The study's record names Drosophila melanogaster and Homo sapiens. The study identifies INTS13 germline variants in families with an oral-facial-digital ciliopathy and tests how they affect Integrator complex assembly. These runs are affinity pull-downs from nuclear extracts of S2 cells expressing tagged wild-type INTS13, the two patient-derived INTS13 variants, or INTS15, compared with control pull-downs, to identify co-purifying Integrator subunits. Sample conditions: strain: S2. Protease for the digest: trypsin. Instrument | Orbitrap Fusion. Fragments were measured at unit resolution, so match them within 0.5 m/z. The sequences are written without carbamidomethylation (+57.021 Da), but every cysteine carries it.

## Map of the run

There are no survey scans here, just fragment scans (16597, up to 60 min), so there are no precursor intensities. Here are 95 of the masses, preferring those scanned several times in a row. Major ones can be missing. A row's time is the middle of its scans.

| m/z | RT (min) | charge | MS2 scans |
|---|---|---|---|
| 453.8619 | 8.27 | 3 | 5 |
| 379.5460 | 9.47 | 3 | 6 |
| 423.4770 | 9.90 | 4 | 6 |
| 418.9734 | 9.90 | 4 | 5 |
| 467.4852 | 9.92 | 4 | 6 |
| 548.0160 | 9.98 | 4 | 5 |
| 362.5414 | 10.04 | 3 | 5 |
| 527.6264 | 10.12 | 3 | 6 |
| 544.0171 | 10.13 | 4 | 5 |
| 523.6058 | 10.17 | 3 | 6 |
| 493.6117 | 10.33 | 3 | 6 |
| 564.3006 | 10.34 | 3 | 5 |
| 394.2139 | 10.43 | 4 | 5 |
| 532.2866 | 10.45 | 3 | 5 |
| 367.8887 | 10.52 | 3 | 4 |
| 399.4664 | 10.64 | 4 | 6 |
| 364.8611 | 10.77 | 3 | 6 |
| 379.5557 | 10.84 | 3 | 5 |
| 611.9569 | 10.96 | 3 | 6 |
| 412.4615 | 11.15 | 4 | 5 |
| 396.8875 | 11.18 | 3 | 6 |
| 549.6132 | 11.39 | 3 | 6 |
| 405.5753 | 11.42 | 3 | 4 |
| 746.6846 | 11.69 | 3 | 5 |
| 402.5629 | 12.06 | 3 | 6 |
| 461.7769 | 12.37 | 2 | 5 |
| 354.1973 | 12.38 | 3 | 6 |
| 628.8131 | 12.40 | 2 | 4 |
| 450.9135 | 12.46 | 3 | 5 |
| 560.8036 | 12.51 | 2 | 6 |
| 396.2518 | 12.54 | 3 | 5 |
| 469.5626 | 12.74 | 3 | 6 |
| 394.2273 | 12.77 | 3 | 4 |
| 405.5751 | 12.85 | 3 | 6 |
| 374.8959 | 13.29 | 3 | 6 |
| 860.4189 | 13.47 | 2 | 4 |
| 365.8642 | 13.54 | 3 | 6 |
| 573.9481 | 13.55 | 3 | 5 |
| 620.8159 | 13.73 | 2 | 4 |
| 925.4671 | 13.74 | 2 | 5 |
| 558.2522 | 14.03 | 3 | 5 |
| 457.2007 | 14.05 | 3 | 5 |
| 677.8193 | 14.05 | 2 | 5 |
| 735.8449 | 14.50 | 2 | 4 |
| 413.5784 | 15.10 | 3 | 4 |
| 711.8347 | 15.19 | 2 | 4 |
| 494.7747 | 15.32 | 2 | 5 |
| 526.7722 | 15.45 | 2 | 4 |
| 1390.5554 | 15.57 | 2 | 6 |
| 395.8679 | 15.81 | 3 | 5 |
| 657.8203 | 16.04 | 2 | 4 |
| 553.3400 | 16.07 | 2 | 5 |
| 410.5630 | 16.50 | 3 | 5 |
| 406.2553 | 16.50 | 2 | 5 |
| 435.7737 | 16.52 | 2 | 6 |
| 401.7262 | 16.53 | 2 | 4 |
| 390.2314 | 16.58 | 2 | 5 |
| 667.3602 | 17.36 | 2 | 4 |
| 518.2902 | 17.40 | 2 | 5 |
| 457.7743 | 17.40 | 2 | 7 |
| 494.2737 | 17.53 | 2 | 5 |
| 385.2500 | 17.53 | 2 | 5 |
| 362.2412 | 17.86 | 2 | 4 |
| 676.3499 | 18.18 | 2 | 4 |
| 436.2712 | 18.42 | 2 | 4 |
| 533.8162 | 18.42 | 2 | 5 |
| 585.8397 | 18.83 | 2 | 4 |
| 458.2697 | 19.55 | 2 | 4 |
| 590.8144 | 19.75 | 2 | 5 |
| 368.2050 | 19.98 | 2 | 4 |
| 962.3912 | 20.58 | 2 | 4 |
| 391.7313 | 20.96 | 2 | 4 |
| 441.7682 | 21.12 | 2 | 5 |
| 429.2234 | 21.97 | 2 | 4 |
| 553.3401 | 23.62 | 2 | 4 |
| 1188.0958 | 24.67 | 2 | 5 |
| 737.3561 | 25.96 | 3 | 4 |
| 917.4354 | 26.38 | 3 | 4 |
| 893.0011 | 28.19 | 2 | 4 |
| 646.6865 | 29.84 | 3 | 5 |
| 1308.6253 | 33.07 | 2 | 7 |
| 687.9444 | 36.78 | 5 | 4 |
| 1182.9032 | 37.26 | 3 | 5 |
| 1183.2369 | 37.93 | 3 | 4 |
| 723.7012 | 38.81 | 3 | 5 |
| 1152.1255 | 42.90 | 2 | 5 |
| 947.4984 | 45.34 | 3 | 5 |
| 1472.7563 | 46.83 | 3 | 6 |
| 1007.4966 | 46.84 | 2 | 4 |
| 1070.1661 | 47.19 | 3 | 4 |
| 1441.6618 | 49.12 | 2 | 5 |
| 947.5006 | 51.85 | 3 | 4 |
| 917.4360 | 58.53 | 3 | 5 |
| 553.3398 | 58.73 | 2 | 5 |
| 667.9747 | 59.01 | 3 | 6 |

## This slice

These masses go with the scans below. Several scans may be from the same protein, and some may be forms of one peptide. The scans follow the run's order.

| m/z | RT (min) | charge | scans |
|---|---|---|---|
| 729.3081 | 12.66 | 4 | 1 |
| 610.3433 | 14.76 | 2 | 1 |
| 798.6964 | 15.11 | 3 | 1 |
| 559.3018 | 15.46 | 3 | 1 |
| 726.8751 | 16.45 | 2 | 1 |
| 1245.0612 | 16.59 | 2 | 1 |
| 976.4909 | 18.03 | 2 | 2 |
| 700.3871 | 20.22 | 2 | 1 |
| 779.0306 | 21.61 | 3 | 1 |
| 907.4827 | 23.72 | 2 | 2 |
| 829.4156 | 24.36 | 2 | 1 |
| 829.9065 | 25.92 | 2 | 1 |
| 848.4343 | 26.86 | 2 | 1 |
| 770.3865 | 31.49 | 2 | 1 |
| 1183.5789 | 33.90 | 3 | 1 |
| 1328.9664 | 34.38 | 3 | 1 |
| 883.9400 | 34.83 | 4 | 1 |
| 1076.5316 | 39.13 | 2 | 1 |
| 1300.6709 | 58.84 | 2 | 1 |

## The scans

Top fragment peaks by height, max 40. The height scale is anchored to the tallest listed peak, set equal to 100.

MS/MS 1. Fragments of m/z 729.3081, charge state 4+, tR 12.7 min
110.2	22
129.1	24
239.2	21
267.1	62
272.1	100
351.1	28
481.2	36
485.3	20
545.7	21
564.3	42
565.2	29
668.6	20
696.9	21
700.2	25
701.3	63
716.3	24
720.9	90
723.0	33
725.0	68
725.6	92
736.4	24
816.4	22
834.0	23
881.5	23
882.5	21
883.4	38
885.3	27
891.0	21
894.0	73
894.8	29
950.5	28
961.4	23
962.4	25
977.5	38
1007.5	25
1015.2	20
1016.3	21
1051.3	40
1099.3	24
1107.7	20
Explained peaks:
239.2 → a2
267.1 → b2
272.1 → y2
351.1 → y5^2 or b6^2
481.2 → y7^2
545.7 → y8^2
564.3 → y4
700.2 → b6
701.3 → y5
725.0 → p-H2O^4
736.4 → y11^2
883.4 → y22^3
885.3 → y14-NH3^2 or y14-H2O^2
894.0 → y14^2
950.5 → y15^2
961.4 → y7
977.5 → b17^2
1007.5 → y16^2
1051.3 → y17^2
1107.7 → b19^2 or y18^2
Proposed sequence: HEMSSQNSNLSNNHDEEPYHYEPR
Match confidence: high
Protein: Protein encore (enc, Q8MSX1)

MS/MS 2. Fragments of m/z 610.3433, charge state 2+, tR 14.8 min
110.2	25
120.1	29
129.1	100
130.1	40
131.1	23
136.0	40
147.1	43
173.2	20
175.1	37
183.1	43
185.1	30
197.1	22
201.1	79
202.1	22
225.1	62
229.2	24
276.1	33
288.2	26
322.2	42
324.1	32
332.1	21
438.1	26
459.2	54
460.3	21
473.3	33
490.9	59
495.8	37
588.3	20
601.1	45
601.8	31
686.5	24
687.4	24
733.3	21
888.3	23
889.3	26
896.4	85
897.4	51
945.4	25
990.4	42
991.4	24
Explained peaks:
129.1 → y1-H2O
147.1 → y1
197.1 → a2
201.1 → y2-NH3
225.1 → b2
324.1 → b3
459.2 → y5
460.3 → y5+i
473.3 → b10^2
601.1 → p-H2O^2
686.5 → y8
896.4 → y10
897.4 → y10+i
945.4 → b10
Proposed sequence: HSVPLGGIPSGAK
Match confidence: high
Protein: Protein encore (enc, Q8MSX1)

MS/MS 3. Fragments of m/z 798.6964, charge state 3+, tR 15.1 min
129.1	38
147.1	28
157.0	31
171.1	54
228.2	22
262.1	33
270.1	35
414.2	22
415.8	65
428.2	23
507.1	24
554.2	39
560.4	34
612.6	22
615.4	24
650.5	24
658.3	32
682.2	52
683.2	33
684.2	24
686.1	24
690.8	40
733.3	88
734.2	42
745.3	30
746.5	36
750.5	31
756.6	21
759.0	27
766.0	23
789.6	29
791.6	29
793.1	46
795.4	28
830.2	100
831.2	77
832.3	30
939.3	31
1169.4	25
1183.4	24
Explained peaks:
129.1 → a1 or y1-H2O
147.1 → y1
270.1 → b2
415.8 → y8^2
507.1 → y5
560.4 → b11^2
658.3 → b6
733.3 → y7
734.2 → y7+i
745.3 → b7
830.2 → y8
Proposed sequence: RLPGSFSSTGEESDNPPESSGEK
Match confidence: fairly high
Protein: GH23228p (shn, Q8SZT5)

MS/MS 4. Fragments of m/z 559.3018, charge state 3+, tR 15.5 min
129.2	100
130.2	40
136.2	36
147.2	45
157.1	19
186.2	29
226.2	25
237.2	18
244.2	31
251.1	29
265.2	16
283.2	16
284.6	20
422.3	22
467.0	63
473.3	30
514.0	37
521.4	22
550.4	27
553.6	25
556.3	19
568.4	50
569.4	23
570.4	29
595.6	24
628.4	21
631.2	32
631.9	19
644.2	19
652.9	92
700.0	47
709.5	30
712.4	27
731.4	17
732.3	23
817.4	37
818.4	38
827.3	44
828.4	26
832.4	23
Explained peaks:
129.2 → a2 or y1-H2O
136.2 → imm(Y)
147.2 → y1
157.1 → b2
284.6 → y5^2
550.4 → y5-H2O
553.6 → p-H2O^3
568.4 → y5
569.4 → y5+i
628.4 → y12^2
631.2 → b6-H2O
712.4 → y7
732.3 → b7-H2O
827.3 → y8
828.4 → y8+i
Proposed sequence: VGTYVETVDGSPPVKK
Match confidence: high
Protein: Integrator complex subunit 4 (IntS4, Q9W3E1)

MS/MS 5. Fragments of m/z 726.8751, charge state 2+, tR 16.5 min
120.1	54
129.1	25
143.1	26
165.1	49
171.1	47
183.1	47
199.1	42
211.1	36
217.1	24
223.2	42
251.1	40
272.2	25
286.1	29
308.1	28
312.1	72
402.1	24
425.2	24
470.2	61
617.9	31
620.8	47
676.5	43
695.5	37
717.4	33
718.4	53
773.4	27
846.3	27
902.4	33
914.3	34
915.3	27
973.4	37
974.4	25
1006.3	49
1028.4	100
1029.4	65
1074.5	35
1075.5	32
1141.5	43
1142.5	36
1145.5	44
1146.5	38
Explained peaks:
171.1 → a2
199.1 → b2
272.2 → y2
312.1 → b3
425.2 → b4
470.2 → y4
676.5 → y12^2
914.3 → y8
1028.4 → y9
1029.4 → y9+i
1141.5 → y10
1142.5 → y10+i
Proposed sequence: TPLLNSNNEPTPR
Match confidence: high
Protein: Protein encore (enc, Q8MSX1)

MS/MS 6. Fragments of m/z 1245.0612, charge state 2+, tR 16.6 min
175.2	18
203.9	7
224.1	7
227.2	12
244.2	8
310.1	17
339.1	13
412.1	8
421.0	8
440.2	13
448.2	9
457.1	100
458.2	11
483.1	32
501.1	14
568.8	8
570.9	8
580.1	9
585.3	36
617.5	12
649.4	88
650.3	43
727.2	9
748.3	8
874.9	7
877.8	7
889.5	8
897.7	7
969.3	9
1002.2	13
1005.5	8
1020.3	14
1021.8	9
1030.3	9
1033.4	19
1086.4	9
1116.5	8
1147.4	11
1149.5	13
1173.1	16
Explained peaks:
175.2 → y1
224.1 → b3-H2O
412.1 → b5-H2O
440.2 → y4-NH3
457.1 → y4
458.2 → y4+i
483.1 → b6-H2O
501.1 → b6
580.1 → b7-H2O
585.3 → y5
748.3 → y6
1020.3 → y9
1030.3 → y18^2
1149.5 → y10
1173.1 → y21^2
Proposed sequence: GSPTSAPIQEENEEGSQYQPGQR
Match confidence: fairly high
Protein: histone deacetylase (HDAC4, M9PHQ2)

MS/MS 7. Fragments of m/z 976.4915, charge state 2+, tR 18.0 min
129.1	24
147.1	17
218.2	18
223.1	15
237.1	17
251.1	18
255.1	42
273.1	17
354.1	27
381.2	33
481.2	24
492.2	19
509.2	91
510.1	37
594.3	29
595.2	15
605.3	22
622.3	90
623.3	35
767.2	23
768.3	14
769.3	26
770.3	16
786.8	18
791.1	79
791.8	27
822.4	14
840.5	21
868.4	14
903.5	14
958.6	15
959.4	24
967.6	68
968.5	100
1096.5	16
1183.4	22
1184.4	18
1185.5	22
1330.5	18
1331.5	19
Explained peaks:
129.1 → y1-H2O
147.1 → y1
218.2 → y2
255.1 → b3-H2O
273.1 → b3
354.1 → b4-H2O
381.2 → y3
481.2 → a5
492.2 → b5-NH3 or y4-H2O
509.2 → b5
594.3 → a6
605.3 → b6-NH3
622.3 → b6
623.3 → b6+i
767.2 → y6
768.3 → y6+i
769.3 → b7
770.3 → b7+i
791.1 → y13^2
840.5 → y14^2
903.5 → b16^2
967.6 → p-H2O^2
1096.5 → y9
1183.4 → y10
1184.4 → y10+i
1185.5 → b11
1330.5 → y11
1331.5 → y11+i
Proposed sequence: NGTVHIFSSIEKEEYAK
Match confidence: high
Protein: FACT complex subunit Ssrp1 (Ssrp, Q05344)

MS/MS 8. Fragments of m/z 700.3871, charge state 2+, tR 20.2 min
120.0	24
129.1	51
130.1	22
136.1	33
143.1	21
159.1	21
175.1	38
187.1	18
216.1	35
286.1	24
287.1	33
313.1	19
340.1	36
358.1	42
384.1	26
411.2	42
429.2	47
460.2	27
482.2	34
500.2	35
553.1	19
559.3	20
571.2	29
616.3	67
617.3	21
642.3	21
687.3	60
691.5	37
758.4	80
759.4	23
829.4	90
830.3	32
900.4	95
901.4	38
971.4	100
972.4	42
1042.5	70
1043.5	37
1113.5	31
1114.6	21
Explained peaks:
175.1 → y1
216.1 → b3
287.1 → b4
340.1 → b5-H2O
358.1 → b5
411.2 → b6-H2O
429.2 → b6
460.2 → y4
482.2 → b7-H2O
500.2 → b7
553.1 → b8-H2O
559.3 → y5
571.2 → b8
616.3 → y6
617.3 → y6+i
642.3 → b9
687.3 → y7
691.5 → p-H2O^2
758.4 → y8
759.4 → y8+i
829.4 → y9
830.3 → y9+i
900.4 → y10
901.4 → y10+i
971.4 → y11
972.4 → y11+i
1042.5 → y12
1043.5 → y12+i
1113.5 → y13
1114.6 → y13+i
Proposed sequence: SGAAAAAAAAAGVSVVR
Match confidence: high
Protein: histone deacetylase (HDAC4, M9PHQ2)

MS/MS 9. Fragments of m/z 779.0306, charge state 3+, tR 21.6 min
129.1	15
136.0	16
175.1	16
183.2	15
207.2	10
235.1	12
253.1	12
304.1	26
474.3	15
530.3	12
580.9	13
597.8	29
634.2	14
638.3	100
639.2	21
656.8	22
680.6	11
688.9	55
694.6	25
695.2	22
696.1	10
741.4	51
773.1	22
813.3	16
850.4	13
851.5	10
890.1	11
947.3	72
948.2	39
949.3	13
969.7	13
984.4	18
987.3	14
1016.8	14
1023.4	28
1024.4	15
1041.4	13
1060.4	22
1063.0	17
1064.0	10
Explained peaks:
175.1 → y1
304.1 → y2
474.3 → y9^2
580.9 → b10^2
634.2 → y6
638.3 → b11^2
656.8 → y12^2
695.2 → b12^2
773.1 → p-H2O^3
813.3 → b7
850.4 → y8
947.3 → y9
948.2 → y9+i
1016.8 → b19^2
1023.4 → b9
1024.4 → b9+i
1060.4 → y10
Proposed sequence: (+42.01)-SSPDDRIPIHDLPSEAGSDER
Match confidence: fairly high
Protein: histone deacetylase (HDAC4, M9PHQ2)

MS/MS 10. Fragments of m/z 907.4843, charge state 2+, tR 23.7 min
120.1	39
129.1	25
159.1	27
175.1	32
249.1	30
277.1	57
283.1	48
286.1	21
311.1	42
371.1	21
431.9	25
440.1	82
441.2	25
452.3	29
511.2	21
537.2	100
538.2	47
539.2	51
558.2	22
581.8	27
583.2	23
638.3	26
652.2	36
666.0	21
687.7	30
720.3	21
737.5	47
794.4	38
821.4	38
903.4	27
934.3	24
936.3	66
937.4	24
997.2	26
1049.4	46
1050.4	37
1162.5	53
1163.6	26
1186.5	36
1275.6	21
Explained peaks:
120.1 → imm(F)
175.1 → y1
283.1 → a2
311.1 → b2
440.1 → b3
441.2 → b3+i
511.2 → a4
539.2 → b4
581.8 → y10^2
583.2 → y5
638.3 → y11^2
652.2 → b5
687.7 → y12^2
720.3 → y6
821.4 → y7
936.3 → y8
937.4 → y8+i
1049.4 → y9
1050.4 → y9+i
1162.5 → y10
1163.6 → y10+i
1275.6 → y11
Proposed sequence: YFEVILIDTHHSAIR
Match confidence: high
Protein: Large ribosomal subunit protein eL15 (RpL15, O17445)

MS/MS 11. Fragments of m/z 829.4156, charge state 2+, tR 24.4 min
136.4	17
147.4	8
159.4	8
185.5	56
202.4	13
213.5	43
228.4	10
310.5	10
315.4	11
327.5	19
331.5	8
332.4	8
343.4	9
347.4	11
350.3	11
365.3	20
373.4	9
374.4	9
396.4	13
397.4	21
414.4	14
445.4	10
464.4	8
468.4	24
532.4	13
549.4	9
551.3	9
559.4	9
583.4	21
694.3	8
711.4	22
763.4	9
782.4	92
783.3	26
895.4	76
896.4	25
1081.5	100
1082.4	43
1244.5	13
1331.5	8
Explained peaks:
136.4 → imm(Y)
147.4 → y1
159.4 → imm(W)
185.5 → a2
213.5 → b2
310.5 → y2 or b3-NH3
327.5 → b3
396.4 → b4-H2O
397.4 → y3 or b4-NH3
414.4 → b4
468.4 → y4
549.4 → a5
559.4 → b5-H2O
583.4 → y5
694.3 → y6-NH3
711.4 → y6
763.4 → b6
782.4 → y7
783.3 → y7+i
895.4 → y8
896.4 → y8+i
1081.5 → y9
1082.4 → y9+i
Proposed sequence: VLNSYWIAQDASYK
Match confidence: high
Protein: Large ribosomal subunit protein eL15 (RpL15, O17445)

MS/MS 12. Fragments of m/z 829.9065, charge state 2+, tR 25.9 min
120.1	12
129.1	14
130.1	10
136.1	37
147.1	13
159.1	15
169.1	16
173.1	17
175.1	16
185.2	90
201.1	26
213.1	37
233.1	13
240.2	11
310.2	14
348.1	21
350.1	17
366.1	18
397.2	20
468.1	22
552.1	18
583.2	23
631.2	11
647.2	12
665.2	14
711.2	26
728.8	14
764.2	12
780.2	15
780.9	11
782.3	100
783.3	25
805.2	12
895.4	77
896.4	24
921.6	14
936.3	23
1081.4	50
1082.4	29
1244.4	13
Relative to scan 11, the neutral mass is about 0.98 Da heavier. The peaks in common include scan 11's b2, y1, y4, y5, y6, y7, y8 and y9.
Explained peaks:
129.1 → y1-H2O
136.1 → imm(Y)
147.1 → y1
159.1 → imm(W)
185.2 → a2
213.1 → b2
310.2 → y2 or b3-H2O
397.2 → y3 or b4-H2O
468.1 → y4
583.2 → y5
711.2 → y6
764.2 → b6
782.3 → y7
783.3 → y7+i
895.4 → y8
896.4 → y8+i
1081.4 → y9
1082.4 → y9+i
1244.4 → y10
Proposed sequence: VLN(+0.98)SYWIAQDASYK
Match confidence: high
Protein: Large ribosomal subunit protein eL15 (RpL15, O17445)

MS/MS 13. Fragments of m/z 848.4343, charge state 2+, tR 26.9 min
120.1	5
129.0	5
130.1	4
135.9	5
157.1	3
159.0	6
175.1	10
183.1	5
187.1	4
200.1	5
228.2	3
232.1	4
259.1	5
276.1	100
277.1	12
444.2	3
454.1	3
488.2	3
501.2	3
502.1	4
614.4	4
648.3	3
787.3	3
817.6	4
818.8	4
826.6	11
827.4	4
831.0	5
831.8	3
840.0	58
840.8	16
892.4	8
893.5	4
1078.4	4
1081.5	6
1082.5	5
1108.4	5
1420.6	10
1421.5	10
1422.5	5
Explained peaks:
120.1 → imm(F)
129.0 → a1
157.1 → y1-H2O
159.0 → imm(W)
175.1 → y1
200.1 → a2
228.2 → b2
259.1 → y2-NH3
276.1 → y2
488.2 → y4-NH3
501.2 → b5
648.3 → b6
787.3 → y6-NH3
892.4 → b8
893.5 → b8+i
1078.4 → b9
1420.6 → b12
1421.5 → b12+i
Proposed sequence: RATTAFMLWLNDTR
Match confidence: high
Protein: FACT complex subunit Ssrp1 (Ssrp, Q05344)

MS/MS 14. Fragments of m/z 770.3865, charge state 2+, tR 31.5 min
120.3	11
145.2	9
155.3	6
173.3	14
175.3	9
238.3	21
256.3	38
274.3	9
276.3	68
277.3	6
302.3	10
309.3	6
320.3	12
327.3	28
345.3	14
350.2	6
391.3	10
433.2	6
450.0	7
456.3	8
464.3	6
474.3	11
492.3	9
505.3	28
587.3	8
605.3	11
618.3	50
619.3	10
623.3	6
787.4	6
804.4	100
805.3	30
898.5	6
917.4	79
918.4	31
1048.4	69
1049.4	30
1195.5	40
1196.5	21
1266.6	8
Relative to scan 13, the neutral mass is about 156.10 Da lighter. Recurring here: that scan's y1 and y2. Moved by the same mass: scan 13's b5 to 345.3 (b4 here), b6 to 492.3 (b5 here).
Explained peaks:
120.3 → imm(F)
145.2 → a2
155.3 → b2-H2O
173.3 → b2
175.3 → y1
256.3 → b3-H2O
274.3 → b3
276.3 → y2
327.3 → b4-H2O
345.3 → b4
391.3 → y3
464.3 → a5
474.3 → b5-H2O
492.3 → b5
505.3 → y4
605.3 → b6-H2O
618.3 → y5
619.3 → y5+i
623.3 → b6
787.4 → y6-NH3
804.4 → y6
805.3 → y6+i
917.4 → y7
918.4 → y7+i
1048.4 → y8
1049.4 → y8+i
1195.5 → y9
1196.5 → y9+i
1266.6 → y10
Proposed sequence: ATTAFMLWLNDTR
Match confidence: high
Protein: FACT complex subunit Ssrp1 (Ssrp, Q05344)

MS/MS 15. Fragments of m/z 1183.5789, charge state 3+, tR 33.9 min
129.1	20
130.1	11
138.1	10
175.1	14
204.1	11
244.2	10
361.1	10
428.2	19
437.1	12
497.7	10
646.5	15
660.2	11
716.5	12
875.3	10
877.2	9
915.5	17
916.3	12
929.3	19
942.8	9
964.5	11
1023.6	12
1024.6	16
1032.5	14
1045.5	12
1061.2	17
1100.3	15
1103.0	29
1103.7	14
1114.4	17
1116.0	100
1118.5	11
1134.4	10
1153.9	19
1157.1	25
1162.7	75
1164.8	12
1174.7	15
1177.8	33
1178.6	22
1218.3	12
Explained peaks:
175.1 → y1
716.5 → b6
915.5 → b16^2
929.3 → y18^2
1032.5 → b18^2
1061.2 → b19^2
1116.0 → y21^2
1118.5 → b21^2
1177.8 → p-H2O^3
Proposed sequence: KLADQCTGLQGFLIFHSFGGGTGSGFTSLLM(+15.99)ER
Match confidence: fairly high
Protein: Tubulin alpha-3 chain (alphaTub84D, P06605) (or a close relative)

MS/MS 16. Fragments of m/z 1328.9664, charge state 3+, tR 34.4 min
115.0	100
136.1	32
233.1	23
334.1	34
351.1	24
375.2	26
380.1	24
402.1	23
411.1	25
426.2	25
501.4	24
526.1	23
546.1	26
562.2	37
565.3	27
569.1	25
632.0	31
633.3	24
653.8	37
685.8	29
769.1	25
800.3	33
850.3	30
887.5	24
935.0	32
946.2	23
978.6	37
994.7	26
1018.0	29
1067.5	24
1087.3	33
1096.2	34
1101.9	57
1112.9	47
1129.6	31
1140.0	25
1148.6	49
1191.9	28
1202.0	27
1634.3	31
Explained peaks: none made
Proposed sequence: no confident match

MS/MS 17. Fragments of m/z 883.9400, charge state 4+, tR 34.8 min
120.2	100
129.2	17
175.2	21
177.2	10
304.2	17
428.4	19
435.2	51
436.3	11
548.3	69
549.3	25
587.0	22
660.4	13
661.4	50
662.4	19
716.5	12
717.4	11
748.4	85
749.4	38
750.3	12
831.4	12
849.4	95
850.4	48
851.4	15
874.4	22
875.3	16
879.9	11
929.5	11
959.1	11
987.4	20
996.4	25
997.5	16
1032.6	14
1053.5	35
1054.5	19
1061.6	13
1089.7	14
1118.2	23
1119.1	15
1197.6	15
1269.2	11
Relative to scan 15, the neutral mass is about 15.98 Da lighter. Shared peaks include that scan's b18^2, b21^2 and y1.
Explained peaks:
120.2 → imm(F)
175.2 → y1
304.2 → y2
428.4 → b4
435.2 → y3
436.3 → y3+i
548.3 → y4
549.3 → y4+i
587.0 → b11^2
660.4 → b12^2
661.4 → y5
662.4 → y5+i
748.4 → y6
749.4 → y6+i
831.4 → y7-H2O
849.4 → y7
850.4 → y7+i
874.4 → b8
875.3 → b8+i
929.5 → b27^3
959.1 → b17^2
987.4 → b9
996.4 → y8
997.5 → y8+i
1032.6 → b18^2
1053.5 → y9
1054.5 → y9+i
1089.7 → b20^2
1118.2 → b21^2
1197.6 → y11
1269.2 → b25^2
Proposed sequence: KLADQCTGLQGFLIFHSFGGGTGSGFTSLLMER
Match confidence: high
Protein: Tubulin alpha-3 chain (alphaTub84D, P06605) (or a close relative)

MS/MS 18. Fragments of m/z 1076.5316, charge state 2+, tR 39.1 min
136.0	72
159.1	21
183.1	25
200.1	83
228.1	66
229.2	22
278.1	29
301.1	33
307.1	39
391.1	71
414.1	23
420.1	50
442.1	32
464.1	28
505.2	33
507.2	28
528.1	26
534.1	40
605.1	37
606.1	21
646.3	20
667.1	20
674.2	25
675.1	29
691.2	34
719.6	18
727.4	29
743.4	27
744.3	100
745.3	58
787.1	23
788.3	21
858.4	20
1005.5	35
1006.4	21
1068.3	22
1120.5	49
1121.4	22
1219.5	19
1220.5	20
Explained peaks:
136.0 → imm(Y)
159.1 → imm(W)
200.1 → a2
228.1 → b2
307.1 → y2
391.1 → b3
420.1 → y3
505.2 → b4
534.1 → y4
674.2 → b5-NH3
691.2 → b5
727.4 → y6-NH3
744.3 → y6
745.3 → y6+i
858.4 → y7
1005.5 → y8
1006.4 → y8+i
1120.5 → y9
1121.4 → y9+i
1219.5 → y10
Proposed sequence: NLYNWLEVDFNPLNLCK
Match confidence: high
Protein: Eukaryotic translation initiation factor 3 subunit A (eIF3a, Q9VN25)

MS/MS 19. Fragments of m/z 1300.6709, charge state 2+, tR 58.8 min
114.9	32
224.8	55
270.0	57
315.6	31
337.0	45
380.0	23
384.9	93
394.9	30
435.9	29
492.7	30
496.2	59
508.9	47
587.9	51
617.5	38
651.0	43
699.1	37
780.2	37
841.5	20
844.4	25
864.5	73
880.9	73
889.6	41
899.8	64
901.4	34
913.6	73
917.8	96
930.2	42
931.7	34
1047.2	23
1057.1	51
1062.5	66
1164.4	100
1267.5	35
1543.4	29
Explained peaks: none made
Proposed sequence: not identified

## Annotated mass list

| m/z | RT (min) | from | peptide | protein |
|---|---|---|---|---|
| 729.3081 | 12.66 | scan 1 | HEMSSQNSNLSNNHDEEPYHYEPR | enc |
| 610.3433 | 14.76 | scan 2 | HSVPLGGIPSGAK | enc |
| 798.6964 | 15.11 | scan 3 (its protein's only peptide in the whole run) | RLPGSFSSTGEESDNPPESSGEK | shn (rests on one peptide) |
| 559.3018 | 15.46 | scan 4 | VGTYVETVDGSPPVKK | IntS4 |
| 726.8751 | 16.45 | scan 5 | TPLLNSNNEPTPR | enc |
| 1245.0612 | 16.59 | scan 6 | GSPTSAPIQEENEEGSQYQPGQR | HDAC4 |
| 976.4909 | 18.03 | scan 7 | NGTVHIFSSIEKEEYAK | Ssrp |
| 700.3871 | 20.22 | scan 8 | SGAAAAAAAAAGVSVVR | HDAC4 |
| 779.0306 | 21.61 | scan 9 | (+42.01)-SSPDDRIPIHDLPSEAGSDER | HDAC4 |
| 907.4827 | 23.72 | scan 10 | YFEVILIDTHHSAIR | RpL15 |
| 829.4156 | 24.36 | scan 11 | VLNSYWIAQDASYK | RpL15 |
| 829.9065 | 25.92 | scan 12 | VLN(+0.98)SYWIAQDASYK | RpL15 |
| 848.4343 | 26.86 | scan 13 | RATTAFMLWLNDTR | Ssrp |
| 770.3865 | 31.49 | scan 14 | ATTAFMLWLNDTR | Ssrp |
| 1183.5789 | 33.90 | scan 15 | KLADQCTGLQGFLIFHSFGGGTGSGFTSLLM(+15.99)ER | alphaTub84D (or a close relative) |
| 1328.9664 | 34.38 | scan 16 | unknown | - |
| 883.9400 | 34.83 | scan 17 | KLADQCTGLQGFLIFHSFGGGTGSGFTSLLMER | alphaTub84D (or a close relative) |
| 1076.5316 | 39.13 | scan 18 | NLYNWLEVDFNPLNLCK | eIF3a |
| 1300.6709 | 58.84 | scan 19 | unknown | - |

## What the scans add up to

- Scans 1, 2 and 5: 3 peptides of Protein encore (enc, Q8MSX1). These scans cover residues 326-349 and 1477-1502 of its 1818 residues.
- Scans 6, 8 and 9: 3 peptides of histone deacetylase (HDAC4, M9PHQ2). These scans cover residues 2-22, 331-353 and 640-656 of its 1269 residues.
- Scans 7, 13 and 14: 3 peptides of FACT complex subunit Ssrp1 (Ssrp, Q05344). These scans cover residues 397-413 and 557-570 of its 723 residues.
- Scans 10, 11 and 12: 2 peptides of Large ribosomal subunit protein eL15 (RpL15, O17445). These scans cover residues 115-143 of its 204 residues.